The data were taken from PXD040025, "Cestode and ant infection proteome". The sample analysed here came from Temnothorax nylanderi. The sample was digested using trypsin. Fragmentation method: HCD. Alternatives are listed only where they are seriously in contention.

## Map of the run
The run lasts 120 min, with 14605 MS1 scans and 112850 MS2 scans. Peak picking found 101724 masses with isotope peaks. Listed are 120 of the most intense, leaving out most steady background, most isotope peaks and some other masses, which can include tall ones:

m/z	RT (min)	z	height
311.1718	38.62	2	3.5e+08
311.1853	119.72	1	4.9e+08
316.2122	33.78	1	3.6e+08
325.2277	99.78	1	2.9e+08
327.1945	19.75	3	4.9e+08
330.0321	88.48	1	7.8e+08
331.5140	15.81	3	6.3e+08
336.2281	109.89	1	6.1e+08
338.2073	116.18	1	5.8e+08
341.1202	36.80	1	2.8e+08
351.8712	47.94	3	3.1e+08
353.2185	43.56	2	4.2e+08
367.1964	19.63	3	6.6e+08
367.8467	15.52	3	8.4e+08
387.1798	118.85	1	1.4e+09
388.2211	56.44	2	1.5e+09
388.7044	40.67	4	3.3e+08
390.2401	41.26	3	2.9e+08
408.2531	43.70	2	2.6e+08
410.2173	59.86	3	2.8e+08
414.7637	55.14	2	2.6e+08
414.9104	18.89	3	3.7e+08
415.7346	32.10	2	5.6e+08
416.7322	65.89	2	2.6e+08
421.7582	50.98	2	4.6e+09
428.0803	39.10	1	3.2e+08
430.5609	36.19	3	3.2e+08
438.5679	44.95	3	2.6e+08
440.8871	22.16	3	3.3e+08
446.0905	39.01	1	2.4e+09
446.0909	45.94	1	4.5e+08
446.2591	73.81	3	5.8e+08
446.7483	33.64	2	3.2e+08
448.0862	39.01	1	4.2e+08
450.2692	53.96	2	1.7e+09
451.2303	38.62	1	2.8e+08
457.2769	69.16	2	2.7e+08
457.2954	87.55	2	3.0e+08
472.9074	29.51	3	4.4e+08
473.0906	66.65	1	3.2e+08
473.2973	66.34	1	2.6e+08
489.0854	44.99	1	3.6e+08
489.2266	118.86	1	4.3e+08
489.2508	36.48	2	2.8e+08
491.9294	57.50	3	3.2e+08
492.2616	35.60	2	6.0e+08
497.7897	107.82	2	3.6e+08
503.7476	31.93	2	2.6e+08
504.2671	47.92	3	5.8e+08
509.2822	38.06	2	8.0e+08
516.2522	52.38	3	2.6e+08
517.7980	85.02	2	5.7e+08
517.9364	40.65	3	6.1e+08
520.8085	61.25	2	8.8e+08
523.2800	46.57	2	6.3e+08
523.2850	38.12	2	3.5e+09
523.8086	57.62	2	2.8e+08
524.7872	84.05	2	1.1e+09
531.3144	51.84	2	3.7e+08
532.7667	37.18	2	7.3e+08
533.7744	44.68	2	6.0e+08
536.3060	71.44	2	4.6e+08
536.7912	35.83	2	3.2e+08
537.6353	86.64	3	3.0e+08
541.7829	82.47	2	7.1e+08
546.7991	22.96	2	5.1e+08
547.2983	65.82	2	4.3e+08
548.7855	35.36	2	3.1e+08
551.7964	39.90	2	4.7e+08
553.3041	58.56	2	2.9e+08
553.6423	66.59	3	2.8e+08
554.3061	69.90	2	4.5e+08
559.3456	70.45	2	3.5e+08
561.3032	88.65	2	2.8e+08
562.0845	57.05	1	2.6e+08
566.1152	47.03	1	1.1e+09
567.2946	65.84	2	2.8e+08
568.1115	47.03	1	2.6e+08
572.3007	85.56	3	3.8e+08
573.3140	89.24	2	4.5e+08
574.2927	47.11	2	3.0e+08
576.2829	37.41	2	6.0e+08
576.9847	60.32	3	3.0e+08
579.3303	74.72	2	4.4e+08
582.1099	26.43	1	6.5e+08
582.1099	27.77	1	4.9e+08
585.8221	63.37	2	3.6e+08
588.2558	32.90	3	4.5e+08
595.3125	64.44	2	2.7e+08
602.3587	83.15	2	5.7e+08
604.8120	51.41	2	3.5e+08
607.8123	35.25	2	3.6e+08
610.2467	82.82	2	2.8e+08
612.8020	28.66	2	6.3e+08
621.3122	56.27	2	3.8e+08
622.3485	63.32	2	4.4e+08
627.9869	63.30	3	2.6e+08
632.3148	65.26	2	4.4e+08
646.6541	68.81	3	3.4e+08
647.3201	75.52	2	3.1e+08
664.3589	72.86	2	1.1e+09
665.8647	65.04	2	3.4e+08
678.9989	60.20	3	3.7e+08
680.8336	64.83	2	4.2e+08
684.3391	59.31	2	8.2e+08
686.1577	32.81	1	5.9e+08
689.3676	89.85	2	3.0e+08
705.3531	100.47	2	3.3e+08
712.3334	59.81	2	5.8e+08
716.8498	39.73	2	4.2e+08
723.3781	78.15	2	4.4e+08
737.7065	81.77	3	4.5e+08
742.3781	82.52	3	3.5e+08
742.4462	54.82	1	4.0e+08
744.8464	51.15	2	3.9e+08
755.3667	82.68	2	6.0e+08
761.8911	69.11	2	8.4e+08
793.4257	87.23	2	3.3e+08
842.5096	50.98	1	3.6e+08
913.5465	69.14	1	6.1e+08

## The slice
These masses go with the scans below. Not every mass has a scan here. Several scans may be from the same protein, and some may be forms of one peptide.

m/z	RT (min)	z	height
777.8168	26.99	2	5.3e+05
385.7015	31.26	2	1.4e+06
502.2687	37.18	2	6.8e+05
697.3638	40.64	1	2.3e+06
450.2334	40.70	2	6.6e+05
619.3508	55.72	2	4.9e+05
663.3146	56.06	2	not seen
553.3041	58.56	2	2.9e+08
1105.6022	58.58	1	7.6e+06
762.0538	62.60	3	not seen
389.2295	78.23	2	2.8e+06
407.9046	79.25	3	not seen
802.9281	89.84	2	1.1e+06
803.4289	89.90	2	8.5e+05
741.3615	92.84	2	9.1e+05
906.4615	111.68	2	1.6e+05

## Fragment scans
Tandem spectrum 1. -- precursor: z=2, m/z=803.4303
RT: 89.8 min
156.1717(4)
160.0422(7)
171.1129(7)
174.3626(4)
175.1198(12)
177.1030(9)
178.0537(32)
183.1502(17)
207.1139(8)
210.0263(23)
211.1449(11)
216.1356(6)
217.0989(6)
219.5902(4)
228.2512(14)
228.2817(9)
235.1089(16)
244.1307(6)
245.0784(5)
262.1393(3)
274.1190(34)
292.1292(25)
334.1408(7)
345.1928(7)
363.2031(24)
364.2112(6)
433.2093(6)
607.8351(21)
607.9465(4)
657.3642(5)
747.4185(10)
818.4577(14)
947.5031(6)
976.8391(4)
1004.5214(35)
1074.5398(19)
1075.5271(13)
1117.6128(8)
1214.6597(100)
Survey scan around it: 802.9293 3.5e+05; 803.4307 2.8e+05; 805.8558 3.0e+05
What it could be:
  FSGVPLGEAC(+57.02)TVVIR with an M+1 precursor | near certain, 99%
Source protein: T-complex protein 1 subunit beta (LOC112465085, A0A6J1R0S8, Temnothorax curvispinosus)
Matched peaks: y1 at 175.1198, y6 at 747.4185, y7 at 818.4577, y8 at 947.5031, y9 at 1004.5214, y10 at 1117.6128, y11 at 1214.6597, y11++ at 607.8351, y12++ at 657.3642, b2 at 235.1089, b3 at 292.1292, b2-H2O at 217.0989, b3-H2O at 274.1190, a2 at 207.1139, int(LG) at 171.1129, int(PL-CO) at 183.1502, int(PL) at 211.1449, int(SGV) at 244.1307

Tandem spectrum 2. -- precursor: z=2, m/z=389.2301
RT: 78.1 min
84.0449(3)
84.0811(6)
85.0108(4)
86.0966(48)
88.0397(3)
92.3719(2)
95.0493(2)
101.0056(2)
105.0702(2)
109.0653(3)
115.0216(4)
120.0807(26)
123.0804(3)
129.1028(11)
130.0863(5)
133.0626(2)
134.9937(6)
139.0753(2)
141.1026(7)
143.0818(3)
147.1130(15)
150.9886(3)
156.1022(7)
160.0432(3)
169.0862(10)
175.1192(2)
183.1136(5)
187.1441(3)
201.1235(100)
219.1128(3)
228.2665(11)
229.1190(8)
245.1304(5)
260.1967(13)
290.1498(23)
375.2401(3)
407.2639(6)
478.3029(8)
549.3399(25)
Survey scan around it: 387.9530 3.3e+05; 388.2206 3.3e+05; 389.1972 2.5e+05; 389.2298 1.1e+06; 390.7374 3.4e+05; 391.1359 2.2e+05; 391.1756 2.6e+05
What it could be:
  DIAAFIK | toss-up, 45%
  DLAAFLK | toss-up, 45%
  another sequence or form | long shot, 10%
The sequence fits with Ile and with Leu.
Source protein: Dynein light chain (LOC112453346, A0A6J1PKF6, Temnothorax curvispinosus)
Matched peaks for the leading candidate: y1 at 147.1130, y2 at 260.1967, y3 at 407.2639, y4 at 478.3029, y5 at 549.3399, b2 at 229.1190, y1-H2O at 129.1028, y1-NH3 at 130.0863, a1 at 88.0397, a2 at 201.1235, int(AA) at 143.0818, int(AF) at 219.1128, int(AAF) at 290.1498, Imm-K-NH3 at 84.0811, Imm-L/I at 86.0966, Imm-F at 120.0807

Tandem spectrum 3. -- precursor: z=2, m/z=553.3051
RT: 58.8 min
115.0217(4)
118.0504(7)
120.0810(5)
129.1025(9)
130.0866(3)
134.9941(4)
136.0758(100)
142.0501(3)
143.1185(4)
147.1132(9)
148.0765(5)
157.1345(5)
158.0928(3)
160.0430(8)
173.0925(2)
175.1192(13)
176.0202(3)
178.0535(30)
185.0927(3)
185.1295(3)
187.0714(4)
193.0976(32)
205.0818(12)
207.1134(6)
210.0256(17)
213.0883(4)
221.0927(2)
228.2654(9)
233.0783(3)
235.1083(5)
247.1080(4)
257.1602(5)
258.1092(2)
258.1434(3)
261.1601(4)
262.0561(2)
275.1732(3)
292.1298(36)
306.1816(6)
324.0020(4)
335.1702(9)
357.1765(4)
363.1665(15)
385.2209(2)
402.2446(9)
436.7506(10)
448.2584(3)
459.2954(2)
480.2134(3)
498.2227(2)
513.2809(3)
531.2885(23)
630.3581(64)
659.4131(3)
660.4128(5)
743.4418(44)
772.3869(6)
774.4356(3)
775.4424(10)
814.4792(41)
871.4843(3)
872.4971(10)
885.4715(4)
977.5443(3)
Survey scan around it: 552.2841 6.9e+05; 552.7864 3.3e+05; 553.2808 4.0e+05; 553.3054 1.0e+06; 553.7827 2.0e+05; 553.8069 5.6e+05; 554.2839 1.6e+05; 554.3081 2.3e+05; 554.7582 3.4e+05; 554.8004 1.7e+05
What it could be:
  FNTLVEQVR | near certain, 99%
Source protein: Eukaryotic translation initiation factor 4 gamma 3-like isoform X1 (LOC112453646, A0A6J1PKV9, Temnothorax curvispinosus)
Matched peaks: y1 at 175.1192, y3 at 402.2446, y4 at 531.2885, y5 at 630.3581, y6 at 743.4418, b3 at 363.1665, y1-NH3 at 158.0928, y2-NH3 at 257.1602, y3-NH3 at 385.2209, y4-H2O at 513.2809, a3 at 335.1702, int(VEQ) at 357.1765, Imm-F at 120.0810

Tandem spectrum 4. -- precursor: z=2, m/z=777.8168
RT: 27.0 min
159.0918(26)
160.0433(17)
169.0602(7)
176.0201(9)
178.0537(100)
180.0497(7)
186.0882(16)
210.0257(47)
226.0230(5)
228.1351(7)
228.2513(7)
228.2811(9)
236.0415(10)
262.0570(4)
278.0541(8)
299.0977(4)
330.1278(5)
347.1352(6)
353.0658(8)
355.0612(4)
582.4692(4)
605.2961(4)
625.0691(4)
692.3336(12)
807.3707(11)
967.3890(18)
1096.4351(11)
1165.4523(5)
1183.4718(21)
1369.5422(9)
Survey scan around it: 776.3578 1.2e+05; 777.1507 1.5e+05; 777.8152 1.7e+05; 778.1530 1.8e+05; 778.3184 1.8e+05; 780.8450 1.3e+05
What it could be:
  GQWSEC(+57.02)DSNTNTR | near certain, 99%
Source protein: Uncharacterized protein LOC112467766 (LOC112467766, A0A6J1RDK0, Temnothorax curvispinosus)
Matched peaks: y5 at 605.2961, y6 at 692.3336, y7 at 807.3707, y8 at 967.3890, y9 at 1096.4351, y10 at 1183.4718, y11 at 1369.5422, b2 at 186.0882, y10-H2O at 1165.4523, b2-NH3 at 169.0602, Imm-W at 159.0918

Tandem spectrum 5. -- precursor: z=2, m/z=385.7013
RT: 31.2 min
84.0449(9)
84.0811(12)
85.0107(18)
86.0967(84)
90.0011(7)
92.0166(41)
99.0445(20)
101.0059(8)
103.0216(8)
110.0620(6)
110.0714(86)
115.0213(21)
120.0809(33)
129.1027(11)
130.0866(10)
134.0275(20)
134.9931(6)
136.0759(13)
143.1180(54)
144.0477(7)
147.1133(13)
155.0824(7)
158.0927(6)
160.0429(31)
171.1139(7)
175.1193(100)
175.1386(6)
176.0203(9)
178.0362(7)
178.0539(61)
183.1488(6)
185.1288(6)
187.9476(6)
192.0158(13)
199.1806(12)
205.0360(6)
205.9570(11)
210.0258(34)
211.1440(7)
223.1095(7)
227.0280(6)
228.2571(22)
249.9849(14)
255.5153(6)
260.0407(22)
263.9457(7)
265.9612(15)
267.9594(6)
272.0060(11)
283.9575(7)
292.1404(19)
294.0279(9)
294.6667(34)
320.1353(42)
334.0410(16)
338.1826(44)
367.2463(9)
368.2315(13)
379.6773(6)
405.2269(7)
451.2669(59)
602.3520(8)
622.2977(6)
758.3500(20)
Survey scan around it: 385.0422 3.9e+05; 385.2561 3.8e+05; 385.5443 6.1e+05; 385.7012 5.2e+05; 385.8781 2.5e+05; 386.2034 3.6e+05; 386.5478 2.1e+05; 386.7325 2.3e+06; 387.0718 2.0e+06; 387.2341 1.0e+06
What it could be: not identified

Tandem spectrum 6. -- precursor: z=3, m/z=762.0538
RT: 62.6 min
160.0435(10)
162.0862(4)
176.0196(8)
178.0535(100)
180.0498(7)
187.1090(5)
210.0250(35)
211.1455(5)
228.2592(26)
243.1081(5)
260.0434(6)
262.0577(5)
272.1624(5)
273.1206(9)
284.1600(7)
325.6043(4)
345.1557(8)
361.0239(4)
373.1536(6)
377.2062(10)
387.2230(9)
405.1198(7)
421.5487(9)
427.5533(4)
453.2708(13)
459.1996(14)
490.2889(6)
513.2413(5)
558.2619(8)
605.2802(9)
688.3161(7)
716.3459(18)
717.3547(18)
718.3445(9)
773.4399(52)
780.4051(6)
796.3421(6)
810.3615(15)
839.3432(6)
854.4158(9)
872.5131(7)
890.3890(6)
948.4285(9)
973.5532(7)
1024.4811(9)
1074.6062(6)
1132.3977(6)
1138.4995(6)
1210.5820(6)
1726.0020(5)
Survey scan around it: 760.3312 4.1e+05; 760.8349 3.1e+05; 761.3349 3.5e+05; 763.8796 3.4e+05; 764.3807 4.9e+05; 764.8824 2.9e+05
What it could be:
  VSALHASNDENATTVPSVITEK with an M+1 precursor | very likely, 90%
Source protein: Eukaryotic translation initiation factor 4 gamma 3-like isoform X1 (LOC112453646, A0A6J1PKV9, Temnothorax curvispinosus)
Matched peaks: y3 at 377.2062, y4 at 490.2889, y7 at 773.4399, y7++ at 387.2230, y8 at 872.5131, y9 at 973.5532, y10 at 1074.6062, b2 at 187.1090, b8 at 780.4051, b10 at 1024.4811, b11 at 1138.4995, b12++ at 605.2802, int(SAL) at 272.1624, int(ASN) at 273.1206, int(VPS) at 284.1600

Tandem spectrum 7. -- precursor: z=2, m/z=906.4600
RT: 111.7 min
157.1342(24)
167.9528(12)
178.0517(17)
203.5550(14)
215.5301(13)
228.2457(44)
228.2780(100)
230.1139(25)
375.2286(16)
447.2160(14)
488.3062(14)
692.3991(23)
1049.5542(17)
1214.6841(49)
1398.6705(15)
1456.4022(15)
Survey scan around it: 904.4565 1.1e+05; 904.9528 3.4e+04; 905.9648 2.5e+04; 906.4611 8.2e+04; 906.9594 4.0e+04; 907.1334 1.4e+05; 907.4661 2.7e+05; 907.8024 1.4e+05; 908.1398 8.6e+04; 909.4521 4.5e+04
What it could be:
  GATLADSFLDEGFLLDK | very likely, 90%
Source protein: T-complex protein 1 subunit beta (LOC112465085, A0A6J1R0S8, Temnothorax curvispinosus)
Matched peaks: y3 at 375.2286, y4 at 488.3062, y6 at 692.3991, y9 at 1049.5542, y12 at 1398.6705, b3 at 230.1139

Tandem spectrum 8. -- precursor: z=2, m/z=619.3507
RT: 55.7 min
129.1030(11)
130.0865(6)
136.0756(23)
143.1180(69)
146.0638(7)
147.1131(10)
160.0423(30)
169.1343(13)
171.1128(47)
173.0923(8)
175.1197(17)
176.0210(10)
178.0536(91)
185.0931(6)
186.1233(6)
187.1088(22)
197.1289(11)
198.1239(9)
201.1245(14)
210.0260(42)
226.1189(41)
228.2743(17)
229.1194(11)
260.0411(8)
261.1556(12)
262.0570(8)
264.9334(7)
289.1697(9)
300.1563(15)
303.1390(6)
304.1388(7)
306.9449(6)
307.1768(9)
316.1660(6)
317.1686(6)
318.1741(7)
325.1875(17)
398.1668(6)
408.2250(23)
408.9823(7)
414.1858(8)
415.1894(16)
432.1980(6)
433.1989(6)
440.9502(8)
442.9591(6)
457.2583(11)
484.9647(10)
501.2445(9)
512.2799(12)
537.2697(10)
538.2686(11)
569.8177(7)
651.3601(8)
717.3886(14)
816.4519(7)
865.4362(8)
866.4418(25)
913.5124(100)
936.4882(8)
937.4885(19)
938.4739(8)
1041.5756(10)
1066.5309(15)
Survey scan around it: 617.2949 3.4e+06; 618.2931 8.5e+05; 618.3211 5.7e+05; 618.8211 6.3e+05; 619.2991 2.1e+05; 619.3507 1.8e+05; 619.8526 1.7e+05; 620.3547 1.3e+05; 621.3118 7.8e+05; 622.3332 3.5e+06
What it could be:
  VPQPVQVTVDR | near certain, 99%
Source protein: Uncharacterized protein (DBV15_01326, A0A4S2KJK1, Temnothorax longispinosus)
Matched peaks: y1 at 175.1197, y6 at 717.3886, y7 at 816.4519, y8 at 913.5124, y8++ at 457.2583, y9 at 1041.5756, y10++ at 569.8177, b2 at 197.1289, b3 at 325.1875, y9-H2O++ at 512.2799, b3-H2O at 307.1768, a2 at 169.1343
Apparently also in the isolation window: AVEAGGTIEFGGK (2+, m/z 618.32): y1 at 147.1131, b2 at 171.1128, y3 at 261.1556, b3 at 300.1563, y4 at 408.2250, y5 at 537.2697

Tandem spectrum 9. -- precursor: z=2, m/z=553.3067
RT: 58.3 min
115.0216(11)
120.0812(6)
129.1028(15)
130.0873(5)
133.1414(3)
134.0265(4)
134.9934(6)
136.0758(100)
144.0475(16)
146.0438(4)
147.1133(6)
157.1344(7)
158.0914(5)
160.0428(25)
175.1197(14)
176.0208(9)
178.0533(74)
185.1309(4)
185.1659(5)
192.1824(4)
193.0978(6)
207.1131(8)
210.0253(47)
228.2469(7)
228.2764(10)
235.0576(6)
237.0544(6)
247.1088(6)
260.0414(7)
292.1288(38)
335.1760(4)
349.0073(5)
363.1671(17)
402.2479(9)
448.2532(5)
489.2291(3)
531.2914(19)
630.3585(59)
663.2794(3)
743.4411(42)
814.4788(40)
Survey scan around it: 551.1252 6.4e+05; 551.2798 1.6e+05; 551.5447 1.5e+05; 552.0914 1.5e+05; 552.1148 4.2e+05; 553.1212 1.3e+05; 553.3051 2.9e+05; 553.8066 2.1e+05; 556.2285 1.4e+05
Same precursor as scan 3. Shared peaks include scan 3's b3, y1, y3, y4, y5 and y6.
What it could be:
  FNTLVEQVR | near certain, 98%
Source protein: Eukaryotic translation initiation factor 4 gamma 3-like isoform X1 (LOC112453646, A0A6J1PKV9, Temnothorax curvispinosus)
Matched peaks: y1 at 175.1197, y3 at 402.2479, y4 at 531.2914, y5 at 630.3585, y6 at 743.4411, b3 at 363.1671, y1-NH3 at 158.0914, a3 at 335.1760, Imm-F at 120.0812

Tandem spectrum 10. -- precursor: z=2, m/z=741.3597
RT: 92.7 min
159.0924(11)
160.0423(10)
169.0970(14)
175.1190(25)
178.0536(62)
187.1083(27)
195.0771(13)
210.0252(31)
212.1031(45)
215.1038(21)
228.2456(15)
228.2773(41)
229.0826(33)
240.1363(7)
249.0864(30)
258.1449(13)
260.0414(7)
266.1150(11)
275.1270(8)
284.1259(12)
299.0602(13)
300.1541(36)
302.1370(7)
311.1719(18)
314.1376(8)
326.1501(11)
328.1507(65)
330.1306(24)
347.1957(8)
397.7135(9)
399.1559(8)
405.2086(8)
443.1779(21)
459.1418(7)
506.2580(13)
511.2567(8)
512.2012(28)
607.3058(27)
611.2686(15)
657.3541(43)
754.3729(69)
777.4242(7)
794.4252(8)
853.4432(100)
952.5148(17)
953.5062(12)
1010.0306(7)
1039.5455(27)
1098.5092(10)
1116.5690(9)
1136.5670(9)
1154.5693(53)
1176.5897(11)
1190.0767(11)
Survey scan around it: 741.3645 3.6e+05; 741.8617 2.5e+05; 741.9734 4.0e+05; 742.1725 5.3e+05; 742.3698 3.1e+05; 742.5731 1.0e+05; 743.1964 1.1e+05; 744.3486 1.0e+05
What it could be:
  (+42.01)-ADVDSVVFTTTER | near certain, 99%
Source protein: Four and a half LIM domains protein (DBV15_03749, A0A4S2KRA7, Temnothorax longispinosus)
Matched peaks: y1 at 175.1190, y3 at 405.2086, y4 at 506.2580, y5 at 607.3058, y6 at 754.3729, y7 at 853.4432, y8 at 952.5148, y9 at 1039.5455, y10 at 1154.5693, b2 at 229.0826, b3 at 328.1507, b4 at 443.1779, y10-H2O at 1136.5670, b5-H2O at 512.2012, b6-H2O at 611.2686, a3 at 300.1541, int(SV-H2O) at 169.0970, int(SV) at 187.1083, int(DV) at 215.1038, int(VDS-H2O) at 284.1259, int(VDS) at 302.1370, int(DVD) at 330.1306

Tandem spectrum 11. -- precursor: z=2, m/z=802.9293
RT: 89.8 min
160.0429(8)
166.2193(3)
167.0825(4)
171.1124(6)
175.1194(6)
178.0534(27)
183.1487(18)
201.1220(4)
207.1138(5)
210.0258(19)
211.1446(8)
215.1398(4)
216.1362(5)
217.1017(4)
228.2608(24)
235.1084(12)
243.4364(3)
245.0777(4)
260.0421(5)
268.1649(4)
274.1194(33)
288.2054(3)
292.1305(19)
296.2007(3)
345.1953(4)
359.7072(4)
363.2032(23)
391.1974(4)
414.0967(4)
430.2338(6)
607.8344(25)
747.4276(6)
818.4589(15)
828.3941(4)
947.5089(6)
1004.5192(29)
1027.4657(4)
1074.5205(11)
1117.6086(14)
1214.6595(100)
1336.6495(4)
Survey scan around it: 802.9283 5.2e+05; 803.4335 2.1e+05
What it could be:
  FSGVPLGEAC(+57.02)TVVIR | near certain, 99%
Source protein: T-complex protein 1 subunit beta (LOC112465085, A0A6J1R0S8, Temnothorax curvispinosus)
Matched peaks: y1 at 175.1194, y2 at 288.2054, y6 at 747.4276, y7 at 818.4589, y8 at 947.5089, y9 at 1004.5192, y10 at 1117.6086, y11 at 1214.6595, y11++ at 607.8344, b2 at 235.1084, b3 at 292.1305, b4 at 391.1974, b3-H2O at 274.1194, a2 at 207.1138, a4 at 363.2032, int(LG) at 171.1124, int(PL-CO) at 183.1487, int(PL) at 211.1446, int(PLG) at 268.1649

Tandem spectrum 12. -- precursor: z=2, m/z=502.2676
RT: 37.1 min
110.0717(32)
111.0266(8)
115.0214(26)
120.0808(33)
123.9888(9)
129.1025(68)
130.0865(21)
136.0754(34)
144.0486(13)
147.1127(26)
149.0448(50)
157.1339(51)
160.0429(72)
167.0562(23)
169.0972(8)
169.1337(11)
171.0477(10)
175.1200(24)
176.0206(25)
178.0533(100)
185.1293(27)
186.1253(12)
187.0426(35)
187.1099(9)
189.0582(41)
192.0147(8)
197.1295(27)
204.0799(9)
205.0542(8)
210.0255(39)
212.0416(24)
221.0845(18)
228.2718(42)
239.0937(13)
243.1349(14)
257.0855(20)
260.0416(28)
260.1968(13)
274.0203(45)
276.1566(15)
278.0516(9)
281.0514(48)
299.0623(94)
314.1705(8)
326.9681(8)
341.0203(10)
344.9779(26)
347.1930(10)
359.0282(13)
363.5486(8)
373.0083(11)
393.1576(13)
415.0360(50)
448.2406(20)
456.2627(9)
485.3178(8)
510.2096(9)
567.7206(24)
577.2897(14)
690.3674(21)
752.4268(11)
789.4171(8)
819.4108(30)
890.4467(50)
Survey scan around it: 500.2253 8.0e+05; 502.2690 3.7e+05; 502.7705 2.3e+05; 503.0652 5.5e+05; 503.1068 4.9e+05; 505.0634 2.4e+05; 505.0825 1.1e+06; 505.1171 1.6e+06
What it could be:
  IAELETAEK | near certain, 99%
Source protein: T-complex protein 1 subunit beta (LOC112465085, A0A6J1R0S8, Temnothorax curvispinosus)
Matched peaks: y1 at 147.1127, y2 at 276.1566, y3 at 347.1930, y4 at 448.2406, y5 at 577.2897, y6 at 690.3674, y7 at 819.4108, y8 at 890.4467, b2 at 185.1293, b3 at 314.1705, y1-H2O at 129.1025, y1-NH3 at 130.0865, a2 at 157.1339

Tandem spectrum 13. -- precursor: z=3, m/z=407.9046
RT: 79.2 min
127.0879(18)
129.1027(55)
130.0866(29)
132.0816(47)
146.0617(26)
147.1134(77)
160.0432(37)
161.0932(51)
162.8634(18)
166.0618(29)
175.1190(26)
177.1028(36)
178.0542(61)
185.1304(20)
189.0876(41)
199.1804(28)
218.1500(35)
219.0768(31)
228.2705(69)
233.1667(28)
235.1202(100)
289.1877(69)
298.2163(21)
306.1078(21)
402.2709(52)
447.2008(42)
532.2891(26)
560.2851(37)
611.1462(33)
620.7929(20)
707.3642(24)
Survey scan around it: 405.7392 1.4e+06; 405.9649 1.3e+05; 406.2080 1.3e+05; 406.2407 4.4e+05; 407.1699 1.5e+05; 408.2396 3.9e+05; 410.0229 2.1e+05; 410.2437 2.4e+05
What it could be:
  PHPDIFLIAAK | near certain, 99%
Source protein: pseudouridine 5'-phosphatase (LOC112455604, A0A6J1PX48, Temnothorax curvispinosus)
Matched peaks: y1 at 147.1134, y2 at 218.1500, y3 at 289.1877, y4 at 402.2709, b2 at 235.1202, b4 at 447.2008, b5 at 560.2851, y1-H2O at 129.1027, y1-NH3 at 130.0866, a5 at 532.2891, int(LIA) at 298.2163

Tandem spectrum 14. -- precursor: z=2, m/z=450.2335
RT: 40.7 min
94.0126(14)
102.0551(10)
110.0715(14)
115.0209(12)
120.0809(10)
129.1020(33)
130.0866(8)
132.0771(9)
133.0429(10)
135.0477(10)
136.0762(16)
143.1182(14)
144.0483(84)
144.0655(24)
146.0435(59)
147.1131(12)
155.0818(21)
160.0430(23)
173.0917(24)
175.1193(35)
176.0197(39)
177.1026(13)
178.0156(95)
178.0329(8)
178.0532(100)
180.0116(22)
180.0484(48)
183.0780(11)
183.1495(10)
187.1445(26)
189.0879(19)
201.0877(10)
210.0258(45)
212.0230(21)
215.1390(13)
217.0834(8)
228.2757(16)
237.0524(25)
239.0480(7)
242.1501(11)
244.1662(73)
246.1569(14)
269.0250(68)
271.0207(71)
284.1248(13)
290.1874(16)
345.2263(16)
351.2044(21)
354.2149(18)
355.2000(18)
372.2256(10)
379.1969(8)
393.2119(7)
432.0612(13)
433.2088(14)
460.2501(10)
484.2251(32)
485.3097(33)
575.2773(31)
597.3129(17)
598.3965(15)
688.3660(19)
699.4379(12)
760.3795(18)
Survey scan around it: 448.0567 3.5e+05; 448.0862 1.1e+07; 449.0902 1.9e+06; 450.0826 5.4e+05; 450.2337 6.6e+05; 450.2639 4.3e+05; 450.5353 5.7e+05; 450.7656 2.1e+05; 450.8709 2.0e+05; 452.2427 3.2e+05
What it could be:
  NPIDDVAR | very likely, 90%
Source protein: Eukaryotic translation initiation factor 4 gamma 3-like isoform X1 (LOC112453646, A0A6J1PKV9, Temnothorax curvispinosus)
Matched peaks: y1 at 175.1193, y2 at 246.1569, y3 at 345.2263, y4 at 460.2501, y5 at 575.2773, y6 at 688.3660, y7++ at 393.2119

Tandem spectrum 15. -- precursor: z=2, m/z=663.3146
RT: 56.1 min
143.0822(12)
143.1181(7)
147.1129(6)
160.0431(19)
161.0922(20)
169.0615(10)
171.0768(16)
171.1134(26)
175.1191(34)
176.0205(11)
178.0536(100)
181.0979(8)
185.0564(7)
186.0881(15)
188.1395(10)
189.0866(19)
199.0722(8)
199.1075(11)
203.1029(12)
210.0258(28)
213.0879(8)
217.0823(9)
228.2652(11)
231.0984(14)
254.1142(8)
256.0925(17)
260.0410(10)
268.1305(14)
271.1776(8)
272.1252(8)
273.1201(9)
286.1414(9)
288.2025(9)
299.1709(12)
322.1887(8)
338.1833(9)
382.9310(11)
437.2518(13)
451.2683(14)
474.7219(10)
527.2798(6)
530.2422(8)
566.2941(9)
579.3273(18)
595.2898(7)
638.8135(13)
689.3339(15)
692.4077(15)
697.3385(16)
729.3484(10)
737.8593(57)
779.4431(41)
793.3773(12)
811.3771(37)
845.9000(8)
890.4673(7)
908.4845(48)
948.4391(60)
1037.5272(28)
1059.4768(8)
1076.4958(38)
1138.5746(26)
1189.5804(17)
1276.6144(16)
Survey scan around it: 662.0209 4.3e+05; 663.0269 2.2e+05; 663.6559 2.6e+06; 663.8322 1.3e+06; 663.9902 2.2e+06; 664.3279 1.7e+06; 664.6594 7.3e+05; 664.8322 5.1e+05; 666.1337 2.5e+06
What it could be:
  DSAATEQLSFEK | long shot, 35%
  another sequence or form | likely, 65%
Source protein: Eukaryotic translation initiation factor 4 gamma 3-like isoform X1 (LOC112453646, A0A6J1PKV9, Temnothorax curvispinosus), if the peptide is right
Matched peaks: y1 at 147.1129, b2-H2O at 185.0564, b3-H2O at 256.0925
Apparently also in the isolation window: LGQSEPTSLQHNMEVYR (3+, m/z 663.66): b2 at 171.1134, y1 at 175.1191, b3 at 299.1709, y2 at 338.1833, y3 at 437.2518, y4 at 566.2941, y5 at 697.3385, y6 at 811.3771, y7 at 948.4391, y8 at 1076.4958, y9 at 1189.5804, y10 at 1276.6144

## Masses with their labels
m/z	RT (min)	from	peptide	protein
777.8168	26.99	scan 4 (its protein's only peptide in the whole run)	GQWSEC(+57.02)DSNTNTR	Uncharacterized protein LOC112467766 (A0A6J1RDK0) (rests on one peptide)
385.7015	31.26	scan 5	no label	-
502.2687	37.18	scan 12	IAELETAEK	T-complex protein 1 subunit beta (A0A6J1R0S8)
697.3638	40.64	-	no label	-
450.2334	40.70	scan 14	NPIDDVAR	Eukaryotic translation initiation factor 4 gamma 3-like isoform X1 (A0A6J1PKV9)
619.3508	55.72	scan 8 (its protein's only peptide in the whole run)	VPQPVQVTVDR	Uncharacterized protein (A0A4S2KJK1) (rests on one peptide)
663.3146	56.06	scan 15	DSAATEQLSFEK (only a guess)	Eukaryotic translation initiation factor 4 gamma 3-like isoform X1 (A0A6J1PKV9), if the peptide is right
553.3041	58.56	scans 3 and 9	FNTLVEQVR	Eukaryotic translation initiation factor 4 gamma 3-like isoform X1 (A0A6J1PKV9)
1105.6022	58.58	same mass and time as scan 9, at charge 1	FNTLVEQVR	Eukaryotic translation initiation factor 4 gamma 3-like isoform X1 (A0A6J1PKV9)
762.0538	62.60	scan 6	VSALHASNDENATTVPSVITEK with an M+1 precursor	Eukaryotic translation initiation factor 4 gamma 3-like isoform X1 (A0A6J1PKV9)
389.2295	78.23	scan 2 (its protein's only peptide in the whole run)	DIAAFIK (I or L uncertain)	Dynein light chain (A0A6J1PKF6) (rests on one peptide)
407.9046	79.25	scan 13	PHPDIFLIAAK	pseudouridine 5'-phosphatase (A0A6J1PX48)
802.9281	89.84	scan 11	FSGVPLGEAC(+57.02)TVVIR	T-complex protein 1 subunit beta (A0A6J1R0S8)
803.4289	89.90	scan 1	FSGVPLGEAC(+57.02)TVVIR with an M+1 precursor	T-complex protein 1 subunit beta (A0A6J1R0S8)
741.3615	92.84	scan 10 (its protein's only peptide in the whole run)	(+42.01)-ADVDSVVFTTTER	Four and a half LIM domains protein (A0A4S2KRA7) (rests on one peptide)
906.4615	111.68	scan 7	GATLADSFLDEGFLLDK	T-complex protein 1 subunit beta (A0A6J1R0S8)

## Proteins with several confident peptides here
- Scans 1, 7, 11 and 12: 3 peptides of T-complex protein 1 subunit beta (LOC112465085, A0A6J1R0S8, Temnothorax curvispinosus). These scans cover residues 206-222, 264-272 and 362-376 of its 535 residues.
- Scans 3, 6, 9 and 14: 3 peptides of Eukaryotic translation initiation factor 4 gamma 3-like isoform X1 (LOC112453646, A0A6J1PKV9, Temnothorax curvispinosus). These scans cover residues 1025-1046, 1237-1245 and 1315-1322 of its 2039 residues. Scan 15 may belong here too.